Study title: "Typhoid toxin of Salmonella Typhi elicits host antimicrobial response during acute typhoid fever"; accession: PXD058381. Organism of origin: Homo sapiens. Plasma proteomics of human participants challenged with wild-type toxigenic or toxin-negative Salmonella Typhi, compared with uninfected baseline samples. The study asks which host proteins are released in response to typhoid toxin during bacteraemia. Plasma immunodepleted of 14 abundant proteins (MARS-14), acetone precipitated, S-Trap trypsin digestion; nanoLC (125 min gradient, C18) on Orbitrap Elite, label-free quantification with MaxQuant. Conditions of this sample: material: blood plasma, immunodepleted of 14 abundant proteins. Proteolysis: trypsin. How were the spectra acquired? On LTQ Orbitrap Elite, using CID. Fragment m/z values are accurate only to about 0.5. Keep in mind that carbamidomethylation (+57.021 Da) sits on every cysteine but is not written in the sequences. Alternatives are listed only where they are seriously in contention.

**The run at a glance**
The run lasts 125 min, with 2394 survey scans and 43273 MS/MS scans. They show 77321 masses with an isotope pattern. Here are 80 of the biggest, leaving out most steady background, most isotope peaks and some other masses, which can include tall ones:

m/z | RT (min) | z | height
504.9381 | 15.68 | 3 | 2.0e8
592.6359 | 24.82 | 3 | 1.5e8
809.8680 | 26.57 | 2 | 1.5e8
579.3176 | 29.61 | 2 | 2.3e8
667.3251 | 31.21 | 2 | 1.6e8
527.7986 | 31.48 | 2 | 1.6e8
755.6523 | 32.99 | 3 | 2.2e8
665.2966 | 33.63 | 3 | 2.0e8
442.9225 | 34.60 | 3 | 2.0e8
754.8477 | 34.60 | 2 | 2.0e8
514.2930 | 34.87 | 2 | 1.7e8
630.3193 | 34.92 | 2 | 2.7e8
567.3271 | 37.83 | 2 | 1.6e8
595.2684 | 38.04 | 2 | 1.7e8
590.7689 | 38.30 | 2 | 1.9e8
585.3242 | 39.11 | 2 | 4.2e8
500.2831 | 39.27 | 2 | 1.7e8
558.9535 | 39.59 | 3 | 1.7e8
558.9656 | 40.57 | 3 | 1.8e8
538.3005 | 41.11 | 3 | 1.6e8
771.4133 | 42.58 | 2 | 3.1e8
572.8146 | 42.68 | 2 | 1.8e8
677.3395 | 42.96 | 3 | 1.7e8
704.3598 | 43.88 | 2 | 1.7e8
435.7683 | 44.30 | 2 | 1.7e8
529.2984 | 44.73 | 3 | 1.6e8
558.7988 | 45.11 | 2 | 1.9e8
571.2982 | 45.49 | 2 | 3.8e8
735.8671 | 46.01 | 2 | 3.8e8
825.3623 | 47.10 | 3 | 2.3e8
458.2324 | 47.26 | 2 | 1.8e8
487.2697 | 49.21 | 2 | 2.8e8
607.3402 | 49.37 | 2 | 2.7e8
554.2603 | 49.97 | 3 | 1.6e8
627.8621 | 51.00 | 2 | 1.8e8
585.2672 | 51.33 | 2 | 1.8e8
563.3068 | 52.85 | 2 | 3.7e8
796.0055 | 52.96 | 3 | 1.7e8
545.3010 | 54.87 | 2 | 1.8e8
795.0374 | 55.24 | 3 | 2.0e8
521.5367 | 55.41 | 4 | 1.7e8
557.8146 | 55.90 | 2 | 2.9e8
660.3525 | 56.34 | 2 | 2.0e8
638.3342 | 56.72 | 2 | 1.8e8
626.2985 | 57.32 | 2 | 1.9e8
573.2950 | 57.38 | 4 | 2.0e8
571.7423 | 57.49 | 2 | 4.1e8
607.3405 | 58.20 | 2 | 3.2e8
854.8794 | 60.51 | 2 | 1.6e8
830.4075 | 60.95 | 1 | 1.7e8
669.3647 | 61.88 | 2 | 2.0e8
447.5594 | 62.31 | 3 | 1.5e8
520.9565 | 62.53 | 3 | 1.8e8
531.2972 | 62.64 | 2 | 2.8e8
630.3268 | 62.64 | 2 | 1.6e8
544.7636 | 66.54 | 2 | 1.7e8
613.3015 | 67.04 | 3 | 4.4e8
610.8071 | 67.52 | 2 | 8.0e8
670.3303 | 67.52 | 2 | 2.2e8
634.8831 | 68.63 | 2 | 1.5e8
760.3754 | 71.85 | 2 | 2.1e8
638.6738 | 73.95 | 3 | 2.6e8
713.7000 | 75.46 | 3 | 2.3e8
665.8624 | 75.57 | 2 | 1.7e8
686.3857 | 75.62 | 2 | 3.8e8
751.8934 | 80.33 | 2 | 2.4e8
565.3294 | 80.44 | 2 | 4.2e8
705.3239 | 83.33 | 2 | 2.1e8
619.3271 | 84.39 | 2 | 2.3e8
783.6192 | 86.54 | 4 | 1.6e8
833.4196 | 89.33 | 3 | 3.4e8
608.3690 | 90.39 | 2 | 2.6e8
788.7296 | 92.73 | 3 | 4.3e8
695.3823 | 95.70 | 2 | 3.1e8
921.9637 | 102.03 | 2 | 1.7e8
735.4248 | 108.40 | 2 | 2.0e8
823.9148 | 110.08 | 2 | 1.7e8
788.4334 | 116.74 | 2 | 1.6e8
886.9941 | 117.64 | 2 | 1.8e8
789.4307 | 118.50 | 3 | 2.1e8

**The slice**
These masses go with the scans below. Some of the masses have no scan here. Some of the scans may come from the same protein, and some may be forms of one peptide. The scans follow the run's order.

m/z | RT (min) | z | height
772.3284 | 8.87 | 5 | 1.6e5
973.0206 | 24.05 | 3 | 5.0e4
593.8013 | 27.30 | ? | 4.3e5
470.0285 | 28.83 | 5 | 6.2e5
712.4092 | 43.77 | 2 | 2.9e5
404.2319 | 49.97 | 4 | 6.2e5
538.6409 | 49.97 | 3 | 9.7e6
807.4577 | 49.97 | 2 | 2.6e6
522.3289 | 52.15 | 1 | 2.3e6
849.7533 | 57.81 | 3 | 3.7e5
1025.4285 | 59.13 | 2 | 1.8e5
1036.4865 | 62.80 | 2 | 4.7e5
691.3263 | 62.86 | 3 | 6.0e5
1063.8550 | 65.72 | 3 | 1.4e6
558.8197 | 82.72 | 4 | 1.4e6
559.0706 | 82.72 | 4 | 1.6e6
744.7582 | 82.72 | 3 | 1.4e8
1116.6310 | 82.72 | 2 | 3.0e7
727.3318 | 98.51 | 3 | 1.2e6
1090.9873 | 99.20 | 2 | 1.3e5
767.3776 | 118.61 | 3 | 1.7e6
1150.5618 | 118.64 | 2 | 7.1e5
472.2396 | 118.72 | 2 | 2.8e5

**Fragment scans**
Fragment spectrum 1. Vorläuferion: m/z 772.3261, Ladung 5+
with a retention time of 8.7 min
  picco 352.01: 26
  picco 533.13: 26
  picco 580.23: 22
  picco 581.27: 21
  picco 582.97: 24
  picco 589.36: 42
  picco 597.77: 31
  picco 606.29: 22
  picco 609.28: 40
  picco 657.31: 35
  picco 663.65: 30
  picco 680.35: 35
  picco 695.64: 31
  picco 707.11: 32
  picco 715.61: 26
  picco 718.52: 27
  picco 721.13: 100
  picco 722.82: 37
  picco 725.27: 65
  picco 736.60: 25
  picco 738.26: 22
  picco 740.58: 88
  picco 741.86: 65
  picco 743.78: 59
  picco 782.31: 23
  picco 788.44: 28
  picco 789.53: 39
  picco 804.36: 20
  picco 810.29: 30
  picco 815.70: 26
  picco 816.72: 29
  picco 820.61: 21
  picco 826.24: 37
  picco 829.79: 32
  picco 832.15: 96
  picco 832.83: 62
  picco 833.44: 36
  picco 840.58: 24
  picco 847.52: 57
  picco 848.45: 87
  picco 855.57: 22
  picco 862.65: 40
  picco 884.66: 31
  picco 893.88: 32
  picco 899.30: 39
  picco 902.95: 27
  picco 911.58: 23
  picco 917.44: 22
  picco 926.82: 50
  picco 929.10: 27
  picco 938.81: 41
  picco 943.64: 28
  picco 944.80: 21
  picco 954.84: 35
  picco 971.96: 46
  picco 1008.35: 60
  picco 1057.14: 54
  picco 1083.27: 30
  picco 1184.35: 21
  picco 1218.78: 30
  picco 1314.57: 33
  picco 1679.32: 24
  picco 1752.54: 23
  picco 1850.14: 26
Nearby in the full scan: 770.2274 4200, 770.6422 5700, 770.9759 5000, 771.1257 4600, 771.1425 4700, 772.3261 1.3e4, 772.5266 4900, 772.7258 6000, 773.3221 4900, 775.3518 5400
Shortlist: unknown

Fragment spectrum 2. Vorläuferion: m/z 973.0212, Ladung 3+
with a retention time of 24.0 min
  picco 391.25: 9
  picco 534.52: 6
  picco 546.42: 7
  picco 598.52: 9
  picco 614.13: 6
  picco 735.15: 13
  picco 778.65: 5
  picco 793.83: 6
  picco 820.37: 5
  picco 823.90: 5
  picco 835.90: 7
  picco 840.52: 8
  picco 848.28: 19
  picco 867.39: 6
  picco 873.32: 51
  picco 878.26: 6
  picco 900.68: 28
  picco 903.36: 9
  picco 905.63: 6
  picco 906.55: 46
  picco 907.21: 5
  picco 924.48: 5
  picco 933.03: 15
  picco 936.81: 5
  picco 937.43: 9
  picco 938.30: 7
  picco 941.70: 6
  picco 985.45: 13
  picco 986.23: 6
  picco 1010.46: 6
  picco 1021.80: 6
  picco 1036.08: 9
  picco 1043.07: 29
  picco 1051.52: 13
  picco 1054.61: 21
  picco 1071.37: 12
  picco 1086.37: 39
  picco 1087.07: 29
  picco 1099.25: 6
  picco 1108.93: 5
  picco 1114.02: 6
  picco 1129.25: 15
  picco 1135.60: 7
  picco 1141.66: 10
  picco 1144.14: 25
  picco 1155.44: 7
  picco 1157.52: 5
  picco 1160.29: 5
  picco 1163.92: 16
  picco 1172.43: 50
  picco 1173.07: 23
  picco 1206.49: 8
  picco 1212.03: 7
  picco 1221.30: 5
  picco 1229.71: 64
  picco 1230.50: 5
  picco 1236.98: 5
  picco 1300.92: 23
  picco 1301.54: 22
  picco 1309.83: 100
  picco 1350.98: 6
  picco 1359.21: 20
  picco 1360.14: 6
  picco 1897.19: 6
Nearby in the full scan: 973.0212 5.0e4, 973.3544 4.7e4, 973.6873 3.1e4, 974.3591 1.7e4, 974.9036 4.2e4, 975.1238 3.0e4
Shortlist:
* SLVCNGDSDCDED(-h2o)SADEDRCEDSER 0.50
* SLVCNGDSDCDE(-h2o)DSADEDRCEDSER 0.10
* SLVCNGDSDCD(-h2o)EDSADEDRCEDSER 0.10
* SLVCNGDSDCDEDSAD(-h2o)EDRCEDSER 0.05
Annotation (first sequence):
  picco 391.25: 9 y3+
  picco 534.52: 6 ?
  picco 546.42: 7 ?
  picco 598.52: 9 ?
  picco 614.13: 6 b6-NH3+
  picco 735.15: 13 y12++
  picco 778.65: 5 ?
  picco 793.83: 6 ?
  picco 820.37: 5 ?
  picco 823.90: 5 ?
  picco 835.90: 7 ?
  picco 840.52: 8 ?
  picco 848.28: 19 y14++
  picco 867.39: 6 ?
  picco 873.32: 51 y22+++
  picco 878.26: 6 ?
  picco 900.68: 28 y23-H2O+++ or y23-NH3+++
  picco 903.36: 9 ?
  picco 905.63: 6 y15++
  picco 906.55: 46 y23+++
  picco 907.21: 5 ?
  picco 924.48: 5 ?
  picco 933.03: 15 ?
  picco 936.81: 5 ?
  picco 937.43: 9 ?
  picco 938.30: 7 ?
  picco 941.70: 6 ?
  picco 985.45: 13 y16++
  picco 986.23: 6 ?
  picco 1010.46: 6 ?
  picco 1021.80: 6 ?
  picco 1036.08: 9 ?
  picco 1043.07: 29 y17++
  picco 1051.52: 13 ?
  picco 1054.61: 21 ?
  picco 1071.37: 12 ?
  picco 1086.37: 39 y18++
  picco 1087.07: 29 ?
  picco 1099.25: 6 ?
  picco 1108.93: 5 ?
  picco 1114.02: 6 ?
  picco 1129.25: 15 ?
  picco 1135.60: 7 ?
  picco 1141.66: 10 b20++
  picco 1144.14: 25 y19++
  picco 1155.44: 7 ?
  picco 1157.52: 5 ?
  picco 1160.29: 5 ?
  picco 1163.92: 16 ?
  picco 1172.43: 50 y20++
  picco 1173.07: 23 ?
  picco 1206.49: 8 b21++ or b11-NH3+
  picco 1212.03: 7 ?
  picco 1221.30: 5 ?
  picco 1229.71: 64 y21++
  picco 1230.50: 5 ?
  picco 1236.98: 5 ?
  picco 1300.92: 23 y22-NH3++ or y22-H2O++
  picco 1301.54: 22 ?
  picco 1309.83: 100 y22++
  picco 1350.98: 6 ?
  picco 1359.21: 20 y23++
  picco 1360.14: 6 ?
  picco 1897.19: 6 ?

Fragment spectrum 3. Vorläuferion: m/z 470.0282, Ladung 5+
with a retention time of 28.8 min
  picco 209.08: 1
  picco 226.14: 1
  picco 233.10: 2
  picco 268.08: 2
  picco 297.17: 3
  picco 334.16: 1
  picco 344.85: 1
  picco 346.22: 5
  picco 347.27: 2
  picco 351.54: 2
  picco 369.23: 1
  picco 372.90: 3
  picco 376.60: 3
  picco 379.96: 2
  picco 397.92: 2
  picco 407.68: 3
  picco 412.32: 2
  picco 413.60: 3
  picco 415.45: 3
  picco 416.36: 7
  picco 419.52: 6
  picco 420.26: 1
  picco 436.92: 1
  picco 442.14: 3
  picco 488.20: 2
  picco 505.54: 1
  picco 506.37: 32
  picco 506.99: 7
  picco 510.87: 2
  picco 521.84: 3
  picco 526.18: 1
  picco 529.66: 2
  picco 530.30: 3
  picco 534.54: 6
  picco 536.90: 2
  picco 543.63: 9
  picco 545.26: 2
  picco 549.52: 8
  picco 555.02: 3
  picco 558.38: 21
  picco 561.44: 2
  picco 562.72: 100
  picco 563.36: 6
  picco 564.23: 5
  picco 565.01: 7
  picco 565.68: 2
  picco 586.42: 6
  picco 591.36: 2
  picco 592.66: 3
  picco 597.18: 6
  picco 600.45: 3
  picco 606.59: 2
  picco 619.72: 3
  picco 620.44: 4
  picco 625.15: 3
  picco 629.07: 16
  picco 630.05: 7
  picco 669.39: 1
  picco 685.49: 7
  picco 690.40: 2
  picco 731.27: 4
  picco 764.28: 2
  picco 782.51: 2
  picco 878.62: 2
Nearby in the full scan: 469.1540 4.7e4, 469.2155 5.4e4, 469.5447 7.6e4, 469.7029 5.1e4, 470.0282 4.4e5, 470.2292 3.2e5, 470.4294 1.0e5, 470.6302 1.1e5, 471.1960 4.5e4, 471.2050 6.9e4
Shortlist: unassigned

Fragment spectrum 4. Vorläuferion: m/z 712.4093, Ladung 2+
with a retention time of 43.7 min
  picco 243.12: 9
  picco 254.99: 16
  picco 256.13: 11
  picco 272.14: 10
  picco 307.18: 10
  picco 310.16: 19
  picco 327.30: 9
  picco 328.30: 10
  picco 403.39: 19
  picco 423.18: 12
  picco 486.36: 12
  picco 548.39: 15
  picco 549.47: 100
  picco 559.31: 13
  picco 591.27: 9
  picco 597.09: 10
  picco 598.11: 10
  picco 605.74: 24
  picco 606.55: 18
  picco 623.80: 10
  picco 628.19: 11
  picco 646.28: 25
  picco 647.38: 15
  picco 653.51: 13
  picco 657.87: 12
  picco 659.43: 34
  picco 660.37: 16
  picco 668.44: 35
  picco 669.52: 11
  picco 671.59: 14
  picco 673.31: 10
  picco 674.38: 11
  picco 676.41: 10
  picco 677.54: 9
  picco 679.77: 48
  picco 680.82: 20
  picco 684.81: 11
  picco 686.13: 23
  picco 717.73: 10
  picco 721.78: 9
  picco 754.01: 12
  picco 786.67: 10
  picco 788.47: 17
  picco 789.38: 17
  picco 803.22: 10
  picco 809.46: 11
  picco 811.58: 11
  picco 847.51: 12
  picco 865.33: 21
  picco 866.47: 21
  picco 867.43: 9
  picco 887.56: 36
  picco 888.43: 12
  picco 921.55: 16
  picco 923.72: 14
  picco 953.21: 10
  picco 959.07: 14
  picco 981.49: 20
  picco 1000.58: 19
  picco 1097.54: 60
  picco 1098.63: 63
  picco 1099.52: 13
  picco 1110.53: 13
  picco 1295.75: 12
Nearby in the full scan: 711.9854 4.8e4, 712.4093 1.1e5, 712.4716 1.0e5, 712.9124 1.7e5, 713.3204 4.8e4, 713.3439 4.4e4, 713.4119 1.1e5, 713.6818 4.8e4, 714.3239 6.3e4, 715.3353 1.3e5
Shortlist:
* VNLPIVERPVCK 0.50
* VNLPLVERPVCK 0.50
Annotation (first sequence):
  picco 243.12: 9 ?
  picco 254.99: 16 ?
  picco 256.13: 11 ?
  picco 272.14: 10 ?
  picco 307.18: 10 y2+
  picco 310.16: 19 b3-NH3+
  picco 327.30: 9 b3+
  picco 328.30: 10 ?
  picco 403.39: 19 ?
  picco 423.18: 12 ?
  picco 486.36: 12 ?
  picco 548.39: 15 ?
  picco 549.47: 100 y9++
  picco 559.31: 13 ?
  picco 591.27: 9 ?
  picco 597.09: 10 ?
  picco 598.11: 10 ?
  picco 605.74: 24 ?
  picco 606.55: 18 ?
  picco 623.80: 10 ?
  picco 628.19: 11 ?
  picco 646.28: 25 ?
  picco 647.38: 15 ?
  picco 653.51: 13 ?
  picco 657.87: 12 ?
  picco 659.43: 34 y5+
  picco 660.37: 16 y5+ isotope
  picco 668.44: 35 ?
  picco 669.52: 11 ?
  picco 671.59: 14 ?
  picco 673.31: 10 ?
  picco 674.38: 11 ?
  picco 676.41: 10 ?
  picco 677.54: 9 ?
  picco 679.77: 48 ?
  picco 680.82: 20 ?
  picco 684.81: 11 ?
  picco 686.13: 23 ?
  picco 717.73: 10 ?
  picco 721.78: 9 ?
  picco 754.01: 12 ?
  picco 786.67: 10 ?
  picco 788.47: 17 y6+
  picco 789.38: 17 ?
  picco 803.22: 10 ?
  picco 809.46: 11 ?
  picco 811.58: 11 ?
  picco 847.51: 12 ?
  picco 865.33: 21 ?
  picco 866.47: 21 ?
  picco 867.43: 9 ?
  picco 887.56: 36 y7+
  picco 888.43: 12 y7+ isotope
  picco 921.55: 16 b8+
  picco 923.72: 14 ?
  picco 953.21: 10 ?
  picco 959.07: 14 ?
  picco 981.49: 20 ?
  picco 1000.58: 19 y8+
  picco 1097.54: 60 y9+
  picco 1098.63: 63 ?
  picco 1099.52: 13 ?
  picco 1110.53: 13 ?
  picco 1295.75: 12 ?

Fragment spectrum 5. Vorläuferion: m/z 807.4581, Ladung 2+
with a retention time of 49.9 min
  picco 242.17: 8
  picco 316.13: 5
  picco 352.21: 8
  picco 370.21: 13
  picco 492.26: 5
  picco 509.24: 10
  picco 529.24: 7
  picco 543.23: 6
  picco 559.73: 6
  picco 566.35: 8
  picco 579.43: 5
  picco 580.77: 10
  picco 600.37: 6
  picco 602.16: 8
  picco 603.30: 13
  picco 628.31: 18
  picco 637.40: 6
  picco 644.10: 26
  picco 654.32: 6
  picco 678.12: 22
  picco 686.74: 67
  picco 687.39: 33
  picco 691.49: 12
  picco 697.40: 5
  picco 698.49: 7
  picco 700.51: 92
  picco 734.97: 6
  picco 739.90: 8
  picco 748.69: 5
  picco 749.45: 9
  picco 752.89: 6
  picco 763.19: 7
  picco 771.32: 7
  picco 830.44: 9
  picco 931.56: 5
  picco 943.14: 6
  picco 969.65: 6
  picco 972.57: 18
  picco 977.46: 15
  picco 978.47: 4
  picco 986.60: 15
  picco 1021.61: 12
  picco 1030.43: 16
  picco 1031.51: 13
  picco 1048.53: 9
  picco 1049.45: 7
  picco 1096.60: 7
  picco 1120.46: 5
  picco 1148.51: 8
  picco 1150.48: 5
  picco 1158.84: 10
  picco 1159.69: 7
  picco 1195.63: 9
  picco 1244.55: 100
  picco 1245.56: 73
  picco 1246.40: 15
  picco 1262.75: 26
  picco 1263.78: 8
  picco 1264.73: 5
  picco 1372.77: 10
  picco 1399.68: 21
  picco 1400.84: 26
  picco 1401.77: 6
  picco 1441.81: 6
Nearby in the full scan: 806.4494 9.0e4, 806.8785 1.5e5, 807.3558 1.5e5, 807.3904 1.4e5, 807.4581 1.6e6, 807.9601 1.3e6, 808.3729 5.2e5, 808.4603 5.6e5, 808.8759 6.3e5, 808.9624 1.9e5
Shortlist:
* LKKPVAFSDYIHPV 0.99
Annotation:
  picco 242.17: 8 b2+
  picco 316.13: 5 ?
  picco 352.21: 8 ?
  picco 370.21: 13 b3+
  picco 492.26: 5 ?
  picco 509.24: 10 ?
  picco 529.24: 7 ?
  picco 543.23: 6 ?
  picco 559.73: 6 ?
  picco 566.35: 8 b5+
  picco 579.43: 5 ?
  picco 580.77: 10 ?
  picco 600.37: 6 ?
  picco 602.16: 8 ?
  picco 603.30: 13 ?
  picco 628.31: 18 y5+
  picco 637.40: 6 b6+
  picco 644.10: 26 ?
  picco 654.32: 6 ?
  picco 678.12: 22 y12-H2O++
  picco 686.74: 67 y12++
  picco 687.39: 33 ?
  picco 691.49: 12 ?
  picco 697.40: 5 ?
  picco 698.49: 7 ?
  picco 700.51: 92 b12++
  picco 734.97: 6 ?
  picco 739.90: 8 ?
  picco 748.69: 5 ?
  picco 749.45: 9 ?
  picco 752.89: 6 ?
  picco 763.19: 7 ?
  picco 771.32: 7 ?
  picco 830.44: 9 y7+
  picco 931.56: 5 ?
  picco 943.14: 6 ?
  picco 969.65: 6 b9-NH3+
  picco 972.57: 18 ?
  picco 977.46: 15 y8+
  picco 978.47: 4 y8+ isotope
  picco 986.60: 15 b9+
  picco 1021.61: 12 ?
  picco 1030.43: 16 y9-H2O+
  picco 1031.51: 13 y9-H2O+ isotope
  picco 1048.53: 9 y9+
  picco 1049.45: 7 ?
  picco 1096.60: 7 ?
  picco 1120.46: 5 ?
  picco 1148.51: 8 ?
  picco 1150.48: 5 ?
  picco 1158.84: 10 ?
  picco 1159.69: 7 ?
  picco 1195.63: 9 ?
  picco 1244.55: 100 y11+
  picco 1245.56: 73 y11+ isotope
  picco 1246.40: 15 ?
  picco 1262.75: 26 b11+
  picco 1263.78: 8 b11+ isotope
  picco 1264.73: 5 ?
  picco 1372.77: 10 y12+
  picco 1399.68: 21 b12+
  picco 1400.84: 26 ?
  picco 1401.77: 6 ?
  picco 1441.81: 6 ?

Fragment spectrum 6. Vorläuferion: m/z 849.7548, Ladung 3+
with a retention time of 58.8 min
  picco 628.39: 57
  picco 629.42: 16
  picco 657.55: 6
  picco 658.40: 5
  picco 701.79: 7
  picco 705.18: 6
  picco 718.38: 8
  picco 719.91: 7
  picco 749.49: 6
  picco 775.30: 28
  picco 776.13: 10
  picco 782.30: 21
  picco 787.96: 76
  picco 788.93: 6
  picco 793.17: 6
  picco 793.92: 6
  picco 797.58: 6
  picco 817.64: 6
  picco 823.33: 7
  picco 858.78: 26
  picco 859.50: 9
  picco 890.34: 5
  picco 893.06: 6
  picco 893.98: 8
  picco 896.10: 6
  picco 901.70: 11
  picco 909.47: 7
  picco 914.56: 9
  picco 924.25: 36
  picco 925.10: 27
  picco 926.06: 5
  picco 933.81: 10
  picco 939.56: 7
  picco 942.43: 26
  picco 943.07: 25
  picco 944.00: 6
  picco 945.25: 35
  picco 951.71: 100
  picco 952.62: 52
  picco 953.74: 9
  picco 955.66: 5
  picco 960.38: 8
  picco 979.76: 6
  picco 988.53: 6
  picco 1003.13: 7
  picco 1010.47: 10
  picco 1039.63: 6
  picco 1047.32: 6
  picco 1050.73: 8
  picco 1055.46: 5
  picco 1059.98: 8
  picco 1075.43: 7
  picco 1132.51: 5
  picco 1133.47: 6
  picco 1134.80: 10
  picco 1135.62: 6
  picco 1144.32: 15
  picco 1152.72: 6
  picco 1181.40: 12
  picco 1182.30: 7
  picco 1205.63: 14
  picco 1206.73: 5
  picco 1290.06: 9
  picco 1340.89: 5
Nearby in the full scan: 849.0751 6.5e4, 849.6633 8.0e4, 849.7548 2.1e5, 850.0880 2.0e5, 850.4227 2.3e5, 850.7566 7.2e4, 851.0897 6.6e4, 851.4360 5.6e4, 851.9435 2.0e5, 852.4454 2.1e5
Shortlist: not identified

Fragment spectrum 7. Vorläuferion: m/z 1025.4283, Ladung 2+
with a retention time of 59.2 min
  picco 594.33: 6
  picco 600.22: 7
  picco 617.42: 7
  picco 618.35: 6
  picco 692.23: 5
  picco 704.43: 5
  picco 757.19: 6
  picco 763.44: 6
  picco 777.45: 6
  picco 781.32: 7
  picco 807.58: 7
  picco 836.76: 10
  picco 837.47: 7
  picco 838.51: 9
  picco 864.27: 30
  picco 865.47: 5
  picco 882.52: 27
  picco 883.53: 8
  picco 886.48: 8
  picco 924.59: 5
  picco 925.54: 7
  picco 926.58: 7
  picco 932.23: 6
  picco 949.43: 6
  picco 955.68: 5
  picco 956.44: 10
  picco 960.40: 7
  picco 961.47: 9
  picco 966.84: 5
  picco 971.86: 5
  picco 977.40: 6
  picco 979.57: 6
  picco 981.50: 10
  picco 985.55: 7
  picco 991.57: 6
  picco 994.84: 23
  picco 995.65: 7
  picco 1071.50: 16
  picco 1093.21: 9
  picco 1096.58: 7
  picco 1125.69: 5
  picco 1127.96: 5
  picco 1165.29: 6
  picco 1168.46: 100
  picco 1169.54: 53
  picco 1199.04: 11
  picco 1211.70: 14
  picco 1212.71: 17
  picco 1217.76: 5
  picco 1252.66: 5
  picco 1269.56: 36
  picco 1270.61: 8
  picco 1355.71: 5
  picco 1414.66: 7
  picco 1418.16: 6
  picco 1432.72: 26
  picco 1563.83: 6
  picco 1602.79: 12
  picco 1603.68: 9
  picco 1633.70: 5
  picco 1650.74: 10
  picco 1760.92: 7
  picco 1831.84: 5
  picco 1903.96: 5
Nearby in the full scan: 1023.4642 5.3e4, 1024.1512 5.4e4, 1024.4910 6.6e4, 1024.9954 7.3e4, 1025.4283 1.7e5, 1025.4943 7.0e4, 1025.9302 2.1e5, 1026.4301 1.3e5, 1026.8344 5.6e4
Shortlist:
* GGDVASMYTPN(deam)AQYCQMR 0.80
* GGDVASMYTPNAQ(deam)YCQMR 0.20
Annotation (first sequence):
  picco 594.33: 6 y4+
  picco 600.22: 7 b7-H2O+
  picco 617.42: 7 ?
  picco 618.35: 6 ?
  picco 692.23: 5 ?
  picco 704.43: 5 ?
  picco 757.19: 6 ?
  picco 763.44: 6 b8-H2O+
  picco 777.45: 6 ?
  picco 781.32: 7 b8+
  picco 807.58: 7 ?
  picco 836.76: 10 ?
  picco 837.47: 7 ?
  picco 838.51: 9 ?
  picco 864.27: 30 b9-H2O+
  picco 865.47: 5 ?
  picco 882.52: 27 b9+
  picco 883.53: 8 b9+ isotope
  picco 886.48: 8 ?
  picco 924.59: 5 ?
  picco 925.54: 7 ?
  picco 926.58: 7 ?
  picco 932.23: 6 ?
  picco 949.43: 6 ?
  picco 955.68: 5 ?
  picco 956.44: 10 y7+
  picco 960.40: 7 ?
  picco 961.47: 9 b10-H2O+
  picco 966.84: 5 ?
  picco 971.86: 5 ?
  picco 977.40: 6 ?
  picco 979.57: 6 b10+
  picco 981.50: 10 ?
  picco 985.55: 7 ?
  picco 991.57: 6 ?
  picco 994.84: 23 ?
  picco 995.65: 7 ?
  picco 1071.50: 16 y8+
  picco 1093.21: 9 ?
  picco 1096.58: 7 ?
  picco 1125.69: 5 ?
  picco 1127.96: 5 ?
  picco 1165.29: 6 ?
  picco 1168.46: 100 y9+
  picco 1169.54: 53 y9+ isotope
  picco 1199.04: 11 ?
  picco 1211.70: 14 ?
  picco 1212.71: 17 ?
  picco 1217.76: 5 ?
  picco 1252.66: 5 ?
  picco 1269.56: 36 y10+
  picco 1270.61: 8 y10+ isotope
  picco 1355.71: 5 ?
  picco 1414.66: 7 y11-H2O+
  picco 1418.16: 6 ?
  picco 1432.72: 26 y11+
  picco 1563.83: 6 ?
  picco 1602.79: 12 ?
  picco 1603.68: 9 ?
  picco 1633.70: 5 y13-NH3+
  picco 1650.74: 10 y13+
  picco 1760.92: 7 ?
  picco 1831.84: 5 ?
  picco 1903.96: 5 ?

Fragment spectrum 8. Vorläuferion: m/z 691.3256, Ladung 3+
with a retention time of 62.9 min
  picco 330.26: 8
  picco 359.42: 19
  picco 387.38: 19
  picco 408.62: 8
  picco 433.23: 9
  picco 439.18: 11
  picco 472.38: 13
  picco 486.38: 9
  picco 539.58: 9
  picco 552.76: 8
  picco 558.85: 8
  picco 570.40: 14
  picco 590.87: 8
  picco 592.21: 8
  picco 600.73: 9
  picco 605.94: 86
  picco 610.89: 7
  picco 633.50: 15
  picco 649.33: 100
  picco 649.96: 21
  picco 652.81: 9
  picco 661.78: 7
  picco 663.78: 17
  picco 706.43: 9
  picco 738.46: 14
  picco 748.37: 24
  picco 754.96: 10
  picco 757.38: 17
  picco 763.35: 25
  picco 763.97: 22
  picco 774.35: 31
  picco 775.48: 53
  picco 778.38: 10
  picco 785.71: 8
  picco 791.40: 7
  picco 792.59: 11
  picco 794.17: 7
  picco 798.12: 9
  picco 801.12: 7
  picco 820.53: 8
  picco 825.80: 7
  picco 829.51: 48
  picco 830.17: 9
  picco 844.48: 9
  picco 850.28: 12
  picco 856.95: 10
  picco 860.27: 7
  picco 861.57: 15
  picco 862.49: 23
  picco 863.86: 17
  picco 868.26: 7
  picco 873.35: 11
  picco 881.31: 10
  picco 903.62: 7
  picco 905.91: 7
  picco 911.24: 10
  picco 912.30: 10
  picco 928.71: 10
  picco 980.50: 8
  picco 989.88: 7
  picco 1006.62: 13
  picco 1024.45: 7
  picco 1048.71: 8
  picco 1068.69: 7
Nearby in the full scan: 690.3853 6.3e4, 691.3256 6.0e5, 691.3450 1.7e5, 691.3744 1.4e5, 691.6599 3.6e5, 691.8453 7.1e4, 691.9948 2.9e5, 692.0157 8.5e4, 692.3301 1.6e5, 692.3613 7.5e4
Shortlist:
* SEGSSVN(deam)LSPPLEQCVPDR 0.85
* SEGSSVNLSPPLEQ(deam)CVPDR 0.05
Annotation (first sequence):
  picco 330.26: 8 ?
  picco 359.42: 19 ?
  picco 387.38: 19 y3+
  picco 408.62: 8 ?
  picco 433.23: 9 ?
  picco 439.18: 11 ?
  picco 472.38: 13 ?
  picco 486.38: 9 y4+
  picco 539.58: 9 ?
  picco 552.76: 8 ?
  picco 558.85: 8 ?
  picco 570.40: 14 ?
  picco 590.87: 8 ?
  picco 592.21: 8 ?
  picco 600.73: 9 ?
  picco 605.94: 86 y10++
  picco 610.89: 7 ?
  picco 633.50: 15 ?
  picco 649.33: 100 y11++
  picco 649.96: 21 ?
  picco 652.81: 9 ?
  picco 661.78: 7 ?
  picco 663.78: 17 ?
  picco 706.43: 9 ?
  picco 738.46: 14 ?
  picco 748.37: 24 ?
  picco 754.96: 10 ?
  picco 757.38: 17 y6-NH3+ or b8-H2O+
  picco 763.35: 25 y13++
  picco 763.97: 22 ?
  picco 774.35: 31 y6+
  picco 775.48: 53 b8+
  picco 778.38: 10 ?
  picco 785.71: 8 ?
  picco 791.40: 7 ?
  picco 792.59: 11 ?
  picco 794.17: 7 b15++
  picco 798.12: 9 ?
  picco 801.12: 7 ?
  picco 820.53: 8 ?
  picco 825.80: 7 ?
  picco 829.51: 48 ?
  picco 830.17: 9 ?
  picco 844.48: 9 b9-H2O+
  picco 850.28: 12 ?
  picco 856.95: 10 ?
  picco 860.27: 7 ?
  picco 861.57: 15 ?
  picco 862.49: 23 b9+
  picco 863.86: 17 ?
  picco 868.26: 7 ?
  picco 873.35: 11 ?
  picco 881.31: 10 ?
  picco 903.62: 7 y7+
  picco 905.91: 7 ?
  picco 911.24: 10 ?
  picco 912.30: 10 ?
  picco 928.71: 10 y17++
  picco 980.50: 8 ?
  picco 989.88: 7 ?
  picco 1006.62: 13 ?
  picco 1024.45: 7 ?
  picco 1048.71: 8 ?
  picco 1068.69: 7 ?

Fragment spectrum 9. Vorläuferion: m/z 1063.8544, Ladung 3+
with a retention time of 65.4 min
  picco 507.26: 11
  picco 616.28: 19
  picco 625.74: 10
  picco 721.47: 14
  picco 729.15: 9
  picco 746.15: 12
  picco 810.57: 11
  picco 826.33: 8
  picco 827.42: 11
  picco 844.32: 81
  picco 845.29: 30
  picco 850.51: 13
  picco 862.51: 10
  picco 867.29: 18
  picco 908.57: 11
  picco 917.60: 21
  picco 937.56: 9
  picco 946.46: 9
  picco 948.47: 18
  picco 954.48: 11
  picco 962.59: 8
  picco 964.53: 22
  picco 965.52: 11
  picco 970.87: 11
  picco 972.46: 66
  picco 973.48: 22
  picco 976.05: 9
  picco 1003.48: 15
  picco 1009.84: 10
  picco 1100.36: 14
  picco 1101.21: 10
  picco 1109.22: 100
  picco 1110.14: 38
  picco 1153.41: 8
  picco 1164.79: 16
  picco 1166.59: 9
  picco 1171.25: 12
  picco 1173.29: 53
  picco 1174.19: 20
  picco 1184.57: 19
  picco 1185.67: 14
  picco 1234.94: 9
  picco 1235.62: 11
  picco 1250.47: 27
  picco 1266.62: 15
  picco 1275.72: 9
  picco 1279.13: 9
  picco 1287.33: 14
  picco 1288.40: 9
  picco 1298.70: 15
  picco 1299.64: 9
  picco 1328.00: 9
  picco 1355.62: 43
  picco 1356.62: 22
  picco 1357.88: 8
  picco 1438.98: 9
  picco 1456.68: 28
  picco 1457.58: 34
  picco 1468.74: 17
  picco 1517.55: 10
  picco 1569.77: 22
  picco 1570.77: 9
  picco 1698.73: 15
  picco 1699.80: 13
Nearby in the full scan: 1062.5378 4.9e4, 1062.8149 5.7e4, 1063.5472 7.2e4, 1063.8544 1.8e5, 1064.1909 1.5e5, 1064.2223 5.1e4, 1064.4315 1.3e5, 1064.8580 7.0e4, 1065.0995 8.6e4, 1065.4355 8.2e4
Shortlist:
* RPSCDIDKPPPNIELTGNGYNELTGQFR picked at isotope +1 0.50
* RPSCDIDKPPPNIELTGN(deam)GYNELTGQFR 0.30
Annotation (first sequence):
  picco 507.26: 11 y4+
  picco 616.28: 19 b5+
  picco 625.74: 10 ?
  picco 721.47: 14 y6+
  picco 729.15: 9 ?
  picco 746.15: 12 b13++
  picco 810.57: 11 b14++
  picco 826.33: 8 b7-H2O+
  picco 827.42: 11 ?
  picco 844.32: 81 b7+
  picco 845.29: 30 b7+ isotope
  picco 850.51: 13 y7+
  picco 862.51: 10 ?
  picco 867.29: 18 ?
  picco 908.57: 11 b16-H2O++
  picco 917.60: 21 b16++
  picco 937.56: 9 ?
  picco 946.46: 9 y8-H2O+ or b17++
  picco 948.47: 18 ?
  picco 954.48: 11 b8-H2O+ or y17-H2O++
  picco 962.59: 8 ?
  picco 964.53: 22 y8+
  picco 965.52: 11 y8+ isotope
  picco 970.87: 11 ?
  picco 972.46: 66 b8+
  picco 973.48: 22 b8+ isotope
  picco 976.05: 9 ?
  picco 1003.48: 15 ?
  picco 1009.84: 10 ?
  picco 1100.36: 14 ?
  picco 1101.21: 10 ?
  picco 1109.22: 100 y20++
  picco 1110.14: 38 ?
  picco 1153.41: 8 ?
  picco 1164.79: 16 ?
  picco 1166.59: 9 b10+
  picco 1171.25: 12 ?
  picco 1173.29: 53 y21++
  picco 1174.19: 20 ?
  picco 1184.57: 19 y10+
  picco 1185.67: 14 y10+ isotope
  picco 1234.94: 9 ?
  picco 1235.62: 11 a11+
  picco 1250.47: 27 ?
  picco 1266.62: 15 ?
  picco 1275.72: 9 ?
  picco 1279.13: 9 ?
  picco 1287.33: 14 y23++
  picco 1288.40: 9 ?
  picco 1298.70: 15 y11+
  picco 1299.64: 9 y11+ isotope
  picco 1328.00: 9 ?
  picco 1355.62: 43 y12+
  picco 1356.62: 22 y12+ isotope
  picco 1357.88: 8 ?
  picco 1438.98: 9 ?
  picco 1456.68: 28 y13+
  picco 1457.58: 34 ?
  picco 1468.74: 17 ?
  picco 1517.55: 10 ?
  picco 1569.77: 22 y14+
  picco 1570.77: 9 y14+ isotope
  picco 1698.73: 15 y15+
  picco 1699.80: 13 y15+ isotope

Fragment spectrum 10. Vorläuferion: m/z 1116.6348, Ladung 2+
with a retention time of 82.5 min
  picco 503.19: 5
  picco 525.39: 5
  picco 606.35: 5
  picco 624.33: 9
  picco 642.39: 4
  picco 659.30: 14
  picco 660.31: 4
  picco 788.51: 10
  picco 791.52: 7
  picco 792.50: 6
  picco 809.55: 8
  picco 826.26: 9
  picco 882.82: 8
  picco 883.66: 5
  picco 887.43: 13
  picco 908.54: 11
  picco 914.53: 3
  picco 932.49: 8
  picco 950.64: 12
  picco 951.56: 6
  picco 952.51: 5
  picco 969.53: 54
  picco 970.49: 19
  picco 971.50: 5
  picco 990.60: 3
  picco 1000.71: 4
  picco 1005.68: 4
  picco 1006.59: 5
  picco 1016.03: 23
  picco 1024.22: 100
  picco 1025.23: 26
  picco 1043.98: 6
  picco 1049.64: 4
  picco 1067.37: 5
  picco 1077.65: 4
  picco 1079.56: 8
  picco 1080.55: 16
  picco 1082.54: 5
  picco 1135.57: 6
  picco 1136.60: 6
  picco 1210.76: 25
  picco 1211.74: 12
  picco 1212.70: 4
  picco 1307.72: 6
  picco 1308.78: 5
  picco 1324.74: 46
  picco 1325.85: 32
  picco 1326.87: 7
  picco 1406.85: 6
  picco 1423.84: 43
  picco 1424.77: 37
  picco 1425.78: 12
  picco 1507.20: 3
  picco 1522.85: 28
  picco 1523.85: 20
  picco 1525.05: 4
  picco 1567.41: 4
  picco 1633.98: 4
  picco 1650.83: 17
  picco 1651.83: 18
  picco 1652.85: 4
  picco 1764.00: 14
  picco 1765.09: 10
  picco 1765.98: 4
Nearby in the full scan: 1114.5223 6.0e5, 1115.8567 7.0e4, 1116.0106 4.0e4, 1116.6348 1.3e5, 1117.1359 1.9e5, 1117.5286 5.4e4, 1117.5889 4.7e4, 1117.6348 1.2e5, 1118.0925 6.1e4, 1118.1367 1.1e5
Shortlist:
* GQPSVLQVVNLPIVERPVCK 0.99
Annotation:
  picco 503.19: 5 y4+
  picco 525.39: 5 ?
  picco 606.35: 5 ?
  picco 624.33: 9 ?
  picco 642.39: 4 y5-NH3+
  picco 659.30: 14 y5+
  picco 660.31: 4 y5+ isotope
  picco 788.51: 10 y6+
  picco 791.52: 7 b8-H2O+
  picco 792.50: 6 ?
  picco 809.55: 8 b8+
  picco 826.26: 9 y14++
  picco 882.82: 8 y15++
  picco 883.66: 5 ?
  picco 887.43: 13 y7+
  picco 908.54: 11 b9+
  picco 914.53: 3 ?
  picco 932.49: 8 y16++
  picco 950.64: 12 ?
  picco 951.56: 6 ?
  picco 952.51: 5 ?
  picco 969.53: 54 ?
  picco 970.49: 19 ?
  picco 971.50: 5 ?
  picco 990.60: 3 ?
  picco 1000.71: 4 y8+
  picco 1005.68: 4 ?
  picco 1006.59: 5 ?
  picco 1016.03: 23 ?
  picco 1024.22: 100 y18++
  picco 1025.23: 26 ?
  picco 1043.98: 6 ?
  picco 1049.64: 4 ?
  picco 1067.37: 5 ?
  picco 1077.65: 4 ?
  picco 1079.56: 8 y9-H2O+
  picco 1080.55: 16 y9-NH3+
  picco 1082.54: 5 ?
  picco 1135.57: 6 b11+
  picco 1136.60: 6 ?
  picco 1210.76: 25 y10+
  picco 1211.74: 12 y10+ isotope
  picco 1212.70: 4 ?
  picco 1307.72: 6 y11-NH3+
  picco 1308.78: 5 y11-NH3+ isotope
  picco 1324.74: 46 y11+
  picco 1325.85: 32 y11+ isotope
  picco 1326.87: 7 ?
  picco 1406.85: 6 y12-NH3+
  picco 1423.84: 43 y12+
  picco 1424.77: 37 y12+ isotope
  picco 1425.78: 12 ?
  picco 1507.20: 3 ?
  picco 1522.85: 28 y13+
  picco 1523.85: 20 y13+ isotope
  picco 1525.05: 4 ?
  picco 1567.41: 4 ?
  picco 1633.98: 4 y14-NH3+
  picco 1650.83: 17 y14+
  picco 1651.83: 18 y14+ isotope
  picco 1652.85: 4 ?
  picco 1764.00: 14 y15+
  picco 1765.09: 10 y15+ isotope
  picco 1765.98: 4 ?

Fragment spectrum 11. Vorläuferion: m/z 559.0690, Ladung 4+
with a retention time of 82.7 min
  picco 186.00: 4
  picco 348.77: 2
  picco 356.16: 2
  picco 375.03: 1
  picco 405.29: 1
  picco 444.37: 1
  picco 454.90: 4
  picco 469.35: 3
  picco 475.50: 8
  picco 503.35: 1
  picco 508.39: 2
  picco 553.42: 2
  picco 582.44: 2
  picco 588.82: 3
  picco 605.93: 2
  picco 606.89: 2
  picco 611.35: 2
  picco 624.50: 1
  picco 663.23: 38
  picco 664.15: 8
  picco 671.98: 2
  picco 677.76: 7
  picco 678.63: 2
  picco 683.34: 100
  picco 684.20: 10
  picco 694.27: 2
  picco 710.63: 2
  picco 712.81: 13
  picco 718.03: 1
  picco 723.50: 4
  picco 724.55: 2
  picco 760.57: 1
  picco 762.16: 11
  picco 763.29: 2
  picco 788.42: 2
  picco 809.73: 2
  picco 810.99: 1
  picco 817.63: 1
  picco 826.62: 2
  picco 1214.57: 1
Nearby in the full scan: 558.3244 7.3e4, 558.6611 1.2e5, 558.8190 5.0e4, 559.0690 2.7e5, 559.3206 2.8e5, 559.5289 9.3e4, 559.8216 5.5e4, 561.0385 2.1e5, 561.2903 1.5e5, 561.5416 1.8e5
Shortlist:
* GQPSVLQVVN(deam)LPIVERPVCK 0.65
* GQPSVLQVVNLPIVERPVCK picked at isotope +1 0.25
Annotation (first sequence):
  picco 186.00: 4 ?
  picco 348.77: 2 ?
  picco 356.16: 2 ?
  picco 375.03: 1 ?
  picco 405.29: 1 ?
  picco 444.37: 1 ?
  picco 454.90: 4 b9++
  picco 469.35: 3 b5+
  picco 475.50: 8 ?
  picco 503.35: 1 ?
  picco 508.39: 2 ?
  picco 553.42: 2 ?
  picco 582.44: 2 ?
  picco 588.82: 3 ?
  picco 605.93: 2 ?
  picco 606.89: 2 ?
  picco 611.35: 2 ?
  picco 624.50: 1 ?
  picco 663.23: 38 y11++
  picco 664.15: 8 ?
  picco 671.98: 2 ?
  picco 677.76: 7 ?
  picco 678.63: 2 ?
  picco 683.34: 100 y18+++
  picco 684.20: 10 ?
  picco 694.27: 2 ?
  picco 710.63: 2 ?
  picco 712.81: 13 y12++
  picco 718.03: 1 ?
  picco 723.50: 4 b14++
  picco 724.55: 2 ?
  picco 760.57: 1 ?
  picco 762.16: 11 y13++
  picco 763.29: 2 ?
  picco 788.42: 2 ?
  picco 809.73: 2 b8+
  picco 810.99: 1 ?
  picco 817.63: 1 ?
  picco 826.62: 2 ?
  picco 1214.57: 1 ?

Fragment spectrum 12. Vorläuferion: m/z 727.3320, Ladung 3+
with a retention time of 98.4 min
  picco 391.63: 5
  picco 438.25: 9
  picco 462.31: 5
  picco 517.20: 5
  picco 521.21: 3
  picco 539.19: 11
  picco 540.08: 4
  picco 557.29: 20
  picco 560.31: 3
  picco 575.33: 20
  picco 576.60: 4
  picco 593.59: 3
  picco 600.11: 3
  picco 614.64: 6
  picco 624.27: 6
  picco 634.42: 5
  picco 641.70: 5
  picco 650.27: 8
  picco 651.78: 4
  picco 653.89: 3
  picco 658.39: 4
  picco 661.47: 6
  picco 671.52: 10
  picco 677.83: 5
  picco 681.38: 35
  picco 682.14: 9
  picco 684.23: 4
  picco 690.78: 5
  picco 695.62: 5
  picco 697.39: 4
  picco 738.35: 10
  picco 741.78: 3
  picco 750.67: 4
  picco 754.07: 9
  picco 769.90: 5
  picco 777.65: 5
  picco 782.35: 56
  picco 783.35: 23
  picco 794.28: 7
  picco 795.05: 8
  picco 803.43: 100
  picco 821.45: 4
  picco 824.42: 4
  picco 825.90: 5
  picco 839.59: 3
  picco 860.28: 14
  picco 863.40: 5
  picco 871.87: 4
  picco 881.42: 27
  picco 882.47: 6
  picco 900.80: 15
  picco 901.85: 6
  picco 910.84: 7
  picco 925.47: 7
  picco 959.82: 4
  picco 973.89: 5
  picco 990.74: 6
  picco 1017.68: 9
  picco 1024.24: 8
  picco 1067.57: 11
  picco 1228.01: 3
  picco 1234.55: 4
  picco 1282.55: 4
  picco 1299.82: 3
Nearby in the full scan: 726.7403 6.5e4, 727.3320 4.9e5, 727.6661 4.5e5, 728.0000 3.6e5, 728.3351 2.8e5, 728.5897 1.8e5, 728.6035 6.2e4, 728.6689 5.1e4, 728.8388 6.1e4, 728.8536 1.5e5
Shortlist:
* GDTSTIYTNCWVTGWGFSK 0.99
Annotation:
  picco 391.63: 5 ?
  picco 438.25: 9 y4+
  picco 462.31: 5 b5+
  picco 517.20: 5 ?
  picco 521.21: 3 ?
  picco 539.19: 11 ?
  picco 540.08: 4 ?
  picco 557.29: 20 b6-H2O+ or b10++
  picco 560.31: 3 ?
  picco 575.33: 20 b6+
  picco 576.60: 4 ?
  picco 593.59: 3 ?
  picco 600.11: 3 ?
  picco 614.64: 6 ?
  picco 624.27: 6 y5+
  picco 634.42: 5 ?
  picco 641.70: 5 ?
  picco 650.27: 8 b11++
  picco 651.78: 4 ?
  picco 653.89: 3 ?
  picco 658.39: 4 ?
  picco 661.47: 6 ?
  picco 671.52: 10 y11++
  picco 677.83: 5 ?
  picco 681.38: 35 y6+
  picco 682.14: 9 ?
  picco 684.23: 4 ?
  picco 690.78: 5 ?
  picco 695.62: 5 ?
  picco 697.39: 4 ?
  picco 738.35: 10 b7+
  picco 741.78: 3 ?
  picco 750.67: 4 ?
  picco 754.07: 9 ?
  picco 769.90: 5 b14-H2O++
  picco 777.65: 5 ?
  picco 782.35: 56 y7+
  picco 783.35: 23 y7+ isotope
  picco 794.28: 7 ?
  picco 795.05: 8 ?
  picco 803.43: 100 y13++
  picco 821.45: 4 b8-H2O+
  picco 824.42: 4 ?
  picco 825.90: 5 ?
  picco 839.59: 3 ?
  picco 860.28: 14 y14++
  picco 863.40: 5 ?
  picco 871.87: 4 b15++
  picco 881.42: 27 y8+
  picco 882.47: 6 y8+ isotope
  picco 900.80: 15 b16++
  picco 901.85: 6 ?
  picco 910.84: 7 ?
  picco 925.47: 7 ?
  picco 959.82: 4 ?
  picco 973.89: 5 ?
  picco 990.74: 6 ?
  picco 1017.68: 9 b18++
  picco 1024.24: 8 ?
  picco 1067.57: 11 y9+
  picco 1228.01: 3 ?
  picco 1234.55: 4 ?
  picco 1282.55: 4 b11-NH3+
  picco 1299.82: 3 ?

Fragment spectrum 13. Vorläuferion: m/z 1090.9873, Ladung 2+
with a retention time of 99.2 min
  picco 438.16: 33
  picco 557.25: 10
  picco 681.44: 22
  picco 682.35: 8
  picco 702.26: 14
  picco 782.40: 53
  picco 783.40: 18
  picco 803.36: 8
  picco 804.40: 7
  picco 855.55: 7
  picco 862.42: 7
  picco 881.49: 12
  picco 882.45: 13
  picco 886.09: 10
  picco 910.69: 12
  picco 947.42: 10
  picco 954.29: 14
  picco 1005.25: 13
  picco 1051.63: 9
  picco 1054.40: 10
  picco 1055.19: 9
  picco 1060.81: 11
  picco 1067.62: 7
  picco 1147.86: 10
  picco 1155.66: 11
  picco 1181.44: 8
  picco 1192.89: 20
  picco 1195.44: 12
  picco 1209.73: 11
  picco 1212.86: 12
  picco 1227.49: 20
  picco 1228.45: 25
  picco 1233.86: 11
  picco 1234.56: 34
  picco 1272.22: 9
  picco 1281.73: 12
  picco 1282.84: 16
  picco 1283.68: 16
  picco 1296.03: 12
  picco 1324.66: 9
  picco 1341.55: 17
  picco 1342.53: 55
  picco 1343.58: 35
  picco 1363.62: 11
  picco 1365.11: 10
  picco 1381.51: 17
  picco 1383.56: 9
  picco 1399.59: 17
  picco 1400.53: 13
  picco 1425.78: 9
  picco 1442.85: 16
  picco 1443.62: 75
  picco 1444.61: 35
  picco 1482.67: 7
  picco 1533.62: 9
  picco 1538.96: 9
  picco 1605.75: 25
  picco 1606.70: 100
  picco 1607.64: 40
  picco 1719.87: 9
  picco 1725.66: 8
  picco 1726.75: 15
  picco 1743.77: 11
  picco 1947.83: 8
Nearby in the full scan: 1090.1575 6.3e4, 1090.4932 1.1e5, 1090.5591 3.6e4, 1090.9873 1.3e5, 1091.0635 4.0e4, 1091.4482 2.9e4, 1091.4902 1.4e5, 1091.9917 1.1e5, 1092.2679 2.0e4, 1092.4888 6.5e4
Against scan 12, this peptide measures about 0.99 Da heavier. Shared peaks include scan 12's y4+, y6+, y7+, y8+ and y9+.
Shortlist:
* GDTSTIYTN(deam)CWVTGWGFSK 0.98
Annotation:
  picco 438.16: 33 y4+
  picco 557.25: 10 b6-H2O+
  picco 681.44: 22 y6+
  picco 682.35: 8 y6+ isotope
  picco 702.26: 14 ?
  picco 782.40: 53 y7+
  picco 783.40: 18 y7+ isotope
  picco 803.36: 8 ?
  picco 804.40: 7 ?
  picco 855.55: 7 ?
  picco 862.42: 7 ?
  picco 881.49: 12 y8+
  picco 882.45: 13 ?
  picco 886.09: 10 ?
  picco 910.69: 12 ?
  picco 947.42: 10 ?
  picco 954.29: 14 b9+ or y16++
  picco 1005.25: 13 ?
  picco 1051.63: 9 ?
  picco 1054.40: 10 ?
  picco 1055.19: 9 ?
  picco 1060.81: 11 ?
  picco 1067.62: 7 y9+
  picco 1147.86: 10 ?
  picco 1155.66: 11 ?
  picco 1181.44: 8 ?
  picco 1192.89: 20 ?
  picco 1195.44: 12 ?
  picco 1209.73: 11 ?
  picco 1212.86: 12 ?
  picco 1227.49: 20 y10+
  picco 1228.45: 25 ?
  picco 1233.86: 11 ?
  picco 1234.56: 34 ?
  picco 1272.22: 9 ?
  picco 1281.73: 12 ?
  picco 1282.84: 16 ?
  picco 1283.68: 16 ?
  picco 1296.03: 12 ?
  picco 1324.66: 9 ?
  picco 1341.55: 17 ?
  picco 1342.53: 55 y11+
  picco 1343.58: 35 y11+ isotope
  picco 1363.62: 11 ?
  picco 1365.11: 10 ?
  picco 1381.51: 17 b12-H2O+
  picco 1383.56: 9 ?
  picco 1399.59: 17 b12+
  picco 1400.53: 13 b12+ isotope
  picco 1425.78: 9 ?
  picco 1442.85: 16 ?
  picco 1443.62: 75 y12+
  picco 1444.61: 35 y12+ isotope
  picco 1482.67: 7 b13-H2O+
  picco 1533.62: 9 ?
  picco 1538.96: 9 ?
  picco 1605.75: 25 ?
  picco 1606.70: 100 y13+
  picco 1607.64: 40 y13+ isotope
  picco 1719.87: 9 y14+
  picco 1725.66: 8 b15-H2O+
  picco 1726.75: 15 b15-NH3+
  picco 1743.77: 11 b15+
  picco 1947.83: 8 b17+

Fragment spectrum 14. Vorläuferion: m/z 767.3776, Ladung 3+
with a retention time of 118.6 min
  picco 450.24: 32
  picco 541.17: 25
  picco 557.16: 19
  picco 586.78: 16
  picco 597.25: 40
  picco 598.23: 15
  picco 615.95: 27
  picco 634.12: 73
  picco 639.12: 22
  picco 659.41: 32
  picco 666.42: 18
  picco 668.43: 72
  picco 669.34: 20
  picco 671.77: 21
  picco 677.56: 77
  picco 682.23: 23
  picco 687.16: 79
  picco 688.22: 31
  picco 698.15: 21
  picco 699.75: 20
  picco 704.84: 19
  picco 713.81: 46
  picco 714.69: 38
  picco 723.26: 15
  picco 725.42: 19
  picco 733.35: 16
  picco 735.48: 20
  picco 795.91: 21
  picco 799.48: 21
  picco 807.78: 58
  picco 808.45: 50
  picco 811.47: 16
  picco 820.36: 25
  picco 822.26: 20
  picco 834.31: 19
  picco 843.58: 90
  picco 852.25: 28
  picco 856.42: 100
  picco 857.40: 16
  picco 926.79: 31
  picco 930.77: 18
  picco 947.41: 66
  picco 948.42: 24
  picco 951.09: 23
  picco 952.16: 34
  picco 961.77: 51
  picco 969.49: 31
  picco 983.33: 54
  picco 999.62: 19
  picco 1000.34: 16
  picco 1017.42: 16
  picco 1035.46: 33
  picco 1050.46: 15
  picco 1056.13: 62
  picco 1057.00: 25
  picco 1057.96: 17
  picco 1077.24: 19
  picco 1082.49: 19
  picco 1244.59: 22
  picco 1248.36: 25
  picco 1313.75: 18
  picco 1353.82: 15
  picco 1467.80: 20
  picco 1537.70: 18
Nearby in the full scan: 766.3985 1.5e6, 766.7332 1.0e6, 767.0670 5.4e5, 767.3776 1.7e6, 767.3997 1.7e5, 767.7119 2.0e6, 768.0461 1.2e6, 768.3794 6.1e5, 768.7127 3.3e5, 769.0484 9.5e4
Shortlist:
* N(deam)N(deam)NDNIFLSPLSISTAFAMTK 0.30
* N(deam)NN(deam)DNIFLSPLSISTAFAMTK 0.20
* N(deam)NNDN(deam)IFLSPLSISTAFAMTK 0.15
* NN(deam)N(deam)DNIFLSPLSISTAFAMTK 0.15
Annotation (first sequence):
  picco 450.24: 32 y4+
  picco 541.17: 25 ?
  picco 557.16: 19 b5-NH3+ or b10-H2O++
  picco 586.78: 16 ?
  picco 597.25: 40 y5+
  picco 598.23: 15 y5+ isotope
  picco 615.95: 27 ?
  picco 634.12: 73 y12++
  picco 639.12: 22 ?
  picco 659.41: 32 ?
  picco 666.42: 18 b12++
  picco 668.43: 72 y6+
  picco 669.34: 20 y6+ isotope
  picco 671.77: 21 ?
  picco 677.56: 77 y13++
  picco 682.23: 23 ?
  picco 687.16: 79 b6+
  picco 688.22: 31 b6+ isotope
  picco 698.15: 21 ?
  picco 699.75: 20 ?
  picco 704.84: 19 ?
  picco 713.81: 46 b13-H2O++
  picco 714.69: 38 ?
  picco 723.26: 15 ?
  picco 725.42: 19 ?
  picco 733.35: 16 ?
  picco 735.48: 20 ?
  picco 795.91: 21 ?
  picco 799.48: 21 ?
  picco 807.78: 58 y15++ or b15-H2O++
  picco 808.45: 50 ?
  picco 811.47: 16 ?
  picco 820.36: 25 ?
  picco 822.26: 20 ?
  picco 834.31: 19 b7+
  picco 843.58: 90 b16-H2O++
  picco 852.25: 28 ?
  picco 856.42: 100 y8+
  picco 857.40: 16 y8+ isotope
  picco 926.79: 31 ?
  picco 930.77: 18 ?
  picco 947.41: 66 b8+
  picco 948.42: 24 b8+ isotope
  picco 951.09: 23 ?
  picco 952.16: 34 ?
  picco 961.77: 51 b18++
  picco 969.49: 31 y9+
  picco 983.33: 54 ?
  picco 999.62: 19 ?
  picco 1000.34: 16 ?
  picco 1017.42: 16 b9-NH3+
  picco 1035.46: 33 y19++
  picco 1050.46: 15 ?
  picco 1056.13: 62 ?
  picco 1057.00: 25 ?
  picco 1057.96: 17 ?
  picco 1077.24: 19 ?
  picco 1082.49: 19 ?
  picco 1244.59: 22 b11+
  picco 1248.36: 25 ?
  picco 1313.75: 18 ?
  picco 1353.82: 15 y13+
  picco 1467.80: 20 ?
  picco 1537.70: 18 ?

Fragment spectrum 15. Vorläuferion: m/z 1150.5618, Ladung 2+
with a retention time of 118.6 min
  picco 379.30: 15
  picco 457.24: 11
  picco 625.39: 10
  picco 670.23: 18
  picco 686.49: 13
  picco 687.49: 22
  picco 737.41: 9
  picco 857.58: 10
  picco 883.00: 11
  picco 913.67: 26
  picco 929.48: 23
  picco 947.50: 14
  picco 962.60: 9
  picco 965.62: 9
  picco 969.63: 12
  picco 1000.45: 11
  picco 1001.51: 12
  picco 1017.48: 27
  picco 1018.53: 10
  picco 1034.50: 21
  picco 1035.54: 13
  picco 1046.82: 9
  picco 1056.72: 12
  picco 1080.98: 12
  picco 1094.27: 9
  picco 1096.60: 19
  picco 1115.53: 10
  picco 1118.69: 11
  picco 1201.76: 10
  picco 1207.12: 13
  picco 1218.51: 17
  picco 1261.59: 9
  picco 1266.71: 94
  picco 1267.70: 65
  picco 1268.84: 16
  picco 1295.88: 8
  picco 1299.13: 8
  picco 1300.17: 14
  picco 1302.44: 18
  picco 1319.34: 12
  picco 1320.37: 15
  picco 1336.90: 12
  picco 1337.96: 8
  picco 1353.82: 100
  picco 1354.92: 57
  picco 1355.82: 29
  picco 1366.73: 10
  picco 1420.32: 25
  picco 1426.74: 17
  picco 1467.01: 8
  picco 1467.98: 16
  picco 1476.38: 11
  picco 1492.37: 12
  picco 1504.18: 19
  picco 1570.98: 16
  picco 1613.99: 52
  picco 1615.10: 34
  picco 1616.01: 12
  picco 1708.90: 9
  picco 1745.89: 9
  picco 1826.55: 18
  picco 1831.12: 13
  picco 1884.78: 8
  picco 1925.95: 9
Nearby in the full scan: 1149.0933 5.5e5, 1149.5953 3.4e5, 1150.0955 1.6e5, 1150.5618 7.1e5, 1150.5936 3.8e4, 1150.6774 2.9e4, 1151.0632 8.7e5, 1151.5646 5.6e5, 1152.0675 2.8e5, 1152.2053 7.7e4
Shortlist:
* N(deam)N(deam)NDNIFLSPLSISTAFAMTK 0.40
* NN(deam)N(deam)DNIFLSPLSISTAFAMTK 0.20
* N(deam)NN(deam)DNIFLSPLSISTAFAMTK 0.15
* NN(deam)NDN(deam)IFLSPLSISTAFAMTK 0.10
Annotation (first sequence):
  picco 379.30: 15 y3+
  picco 457.24: 11 ?
  picco 625.39: 10 ?
  picco 670.23: 18 b6-NH3+
  picco 686.49: 13 ?
  picco 687.49: 22 b6+
  picco 737.41: 9 ?
  picco 857.58: 10 ?
  picco 883.00: 11 ?
  picco 913.67: 26 ?
  picco 929.48: 23 b8-H2O+
  picco 947.50: 14 b8+
  picco 962.60: 9 ?
  picco 965.62: 9 ?
  picco 969.63: 12 y9+
  picco 1000.45: 11 ?
  picco 1001.51: 12 ?
  picco 1017.48: 27 b9-NH3+
  picco 1018.53: 10 b9-NH3+ isotope
  picco 1034.50: 21 b9+
  picco 1035.54: 13 b9+ isotope
  picco 1046.82: 9 ?
  picco 1056.72: 12 y10+
  picco 1080.98: 12 ?
  picco 1094.27: 9 ?
  picco 1096.60: 19 ?
  picco 1115.53: 10 ?
  picco 1118.69: 11 ?
  picco 1201.76: 10 ?
  picco 1207.12: 13 ?
  picco 1218.51: 17 ?
  picco 1261.59: 9 ?
  picco 1266.71: 94 y12+
  picco 1267.70: 65 y12+ isotope
  picco 1268.84: 16 ?
  picco 1295.88: 8 ?
  picco 1299.13: 8 ?
  picco 1300.17: 14 ?
  picco 1302.44: 18 ?
  picco 1319.34: 12 ?
  picco 1320.37: 15 ?
  picco 1336.90: 12 ?
  picco 1337.96: 8 ?
  picco 1353.82: 100 y13+
  picco 1354.92: 57 y13+ isotope
  picco 1355.82: 29 ?
  picco 1366.73: 10 ?
  picco 1420.32: 25 ?
  picco 1426.74: 17 b13-H2O+
  picco 1467.01: 8 y14+
  picco 1467.98: 16 ?
  picco 1476.38: 11 ?
  picco 1492.37: 12 ?
  picco 1504.18: 19 ?
  picco 1570.98: 16 ?
  picco 1613.99: 52 y15+
  picco 1615.10: 34 y15+ isotope
  picco 1616.01: 12 ?
  picco 1708.90: 9 ?
  picco 1745.89: 9 ?
  picco 1826.55: 18 ?
  picco 1831.12: 13 ?
  picco 1884.78: 8 ?
  picco 1925.95: 9 ?

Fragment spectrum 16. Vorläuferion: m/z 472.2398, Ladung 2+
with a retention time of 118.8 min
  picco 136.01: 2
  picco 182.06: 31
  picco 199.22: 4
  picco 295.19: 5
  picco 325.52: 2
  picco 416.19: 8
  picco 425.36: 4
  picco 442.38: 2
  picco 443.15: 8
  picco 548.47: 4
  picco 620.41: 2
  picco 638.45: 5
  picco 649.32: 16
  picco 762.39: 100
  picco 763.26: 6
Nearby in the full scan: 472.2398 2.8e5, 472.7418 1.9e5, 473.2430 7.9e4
Shortlist:
* VCGKGFIY 0.70
Annotation:
  picco 136.01: 2 immonium Y
  picco 182.06: 31 y1+
  picco 199.22: 4 ?
  picco 295.19: 5 y2+
  picco 325.52: 2 ?
  picco 416.19: 8 ?
  picco 425.36: 4 ?
  picco 442.38: 2 y3+
  picco 443.15: 8 ?
  picco 548.47: 4 ?
  picco 620.41: 2 ?
  picco 638.45: 5 ?
  picco 649.32: 16 b6+
  picco 762.39: 100 b7+
  picco 763.26: 6 b7+ isotope

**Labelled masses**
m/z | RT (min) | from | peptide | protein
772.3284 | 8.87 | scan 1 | unlabelled | -
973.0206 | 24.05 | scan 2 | SLVCNGDSDCDED(-h2o)SADEDRCEDSER (uncertain) | C7, if the peptide is right
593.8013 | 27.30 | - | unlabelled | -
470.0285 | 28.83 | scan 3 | unlabelled | -
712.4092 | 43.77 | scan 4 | VNLPIVERPVCK (I or L uncertain) | F2
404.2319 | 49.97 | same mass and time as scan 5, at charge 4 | LKKPVAFSDYIHPV | F2
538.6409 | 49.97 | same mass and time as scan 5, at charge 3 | LKKPVAFSDYIHPV | F2
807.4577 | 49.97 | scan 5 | LKKPVAFSDYIHPV | F2
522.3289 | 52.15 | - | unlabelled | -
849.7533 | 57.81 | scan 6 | unlabelled | -
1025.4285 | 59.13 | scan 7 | GGDVASMYTPN(deam)AQYCQMR (site uncertain) | KLKB1
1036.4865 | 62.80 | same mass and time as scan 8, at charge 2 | SEGSSVN(deam)LSPPLEQCVPDR (site uncertain) | F2
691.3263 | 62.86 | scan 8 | SEGSSVN(deam)LSPPLEQCVPDR (site uncertain) | F2
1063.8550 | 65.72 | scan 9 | RPSCDIDKPPPNIELTGNGYNELTGQFR picked at isotope +1 (modification uncertain) | C7
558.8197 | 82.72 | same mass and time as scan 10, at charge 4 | GQPSVLQVVNLPIVERPVCK | F2
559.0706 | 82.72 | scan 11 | GQPSVLQVVN(deam)LPIVERPVCK (uncertain) | F2
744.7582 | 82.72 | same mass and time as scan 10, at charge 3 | GQPSVLQVVNLPIVERPVCK | F2
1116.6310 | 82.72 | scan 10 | GQPSVLQVVNLPIVERPVCK | F2
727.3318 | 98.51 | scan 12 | GDTSTIYTNCWVTGWGFSK | KLKB1
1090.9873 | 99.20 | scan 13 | GDTSTIYTN(deam)CWVTGWGFSK | KLKB1
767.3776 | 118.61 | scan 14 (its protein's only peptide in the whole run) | N(deam)N(deam)NDNIFLSPLSISTAFAMTK (only a guess) | SERPINC1 of Bos taurus, a contaminant, if the peptide is right (rests on one peptide)
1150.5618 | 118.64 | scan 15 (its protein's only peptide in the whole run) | N(deam)N(deam)NDNIFLSPLSISTAFAMTK (only a guess) | SERPINC1 of Bos taurus, a contaminant, if the peptide is right (rests on one peptide)
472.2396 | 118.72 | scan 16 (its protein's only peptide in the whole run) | VCGKGFIY (uncertain) | ZNF234 (or a close relative), if the peptide is right (rests on one peptide)

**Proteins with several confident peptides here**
- Scans 4, 5, 8, 10 and 11: 4 peptides of Prothrombin (F2, P00734). These scans cover residues 199-217, 468-481 and 518-537 of its 622 residues.
- Scans 7, 12 and 13: 2 peptides of Plasma kallikrein (KLKB1, P03952). These scans cover residues 33-50 and 508-526 of its 638 residues.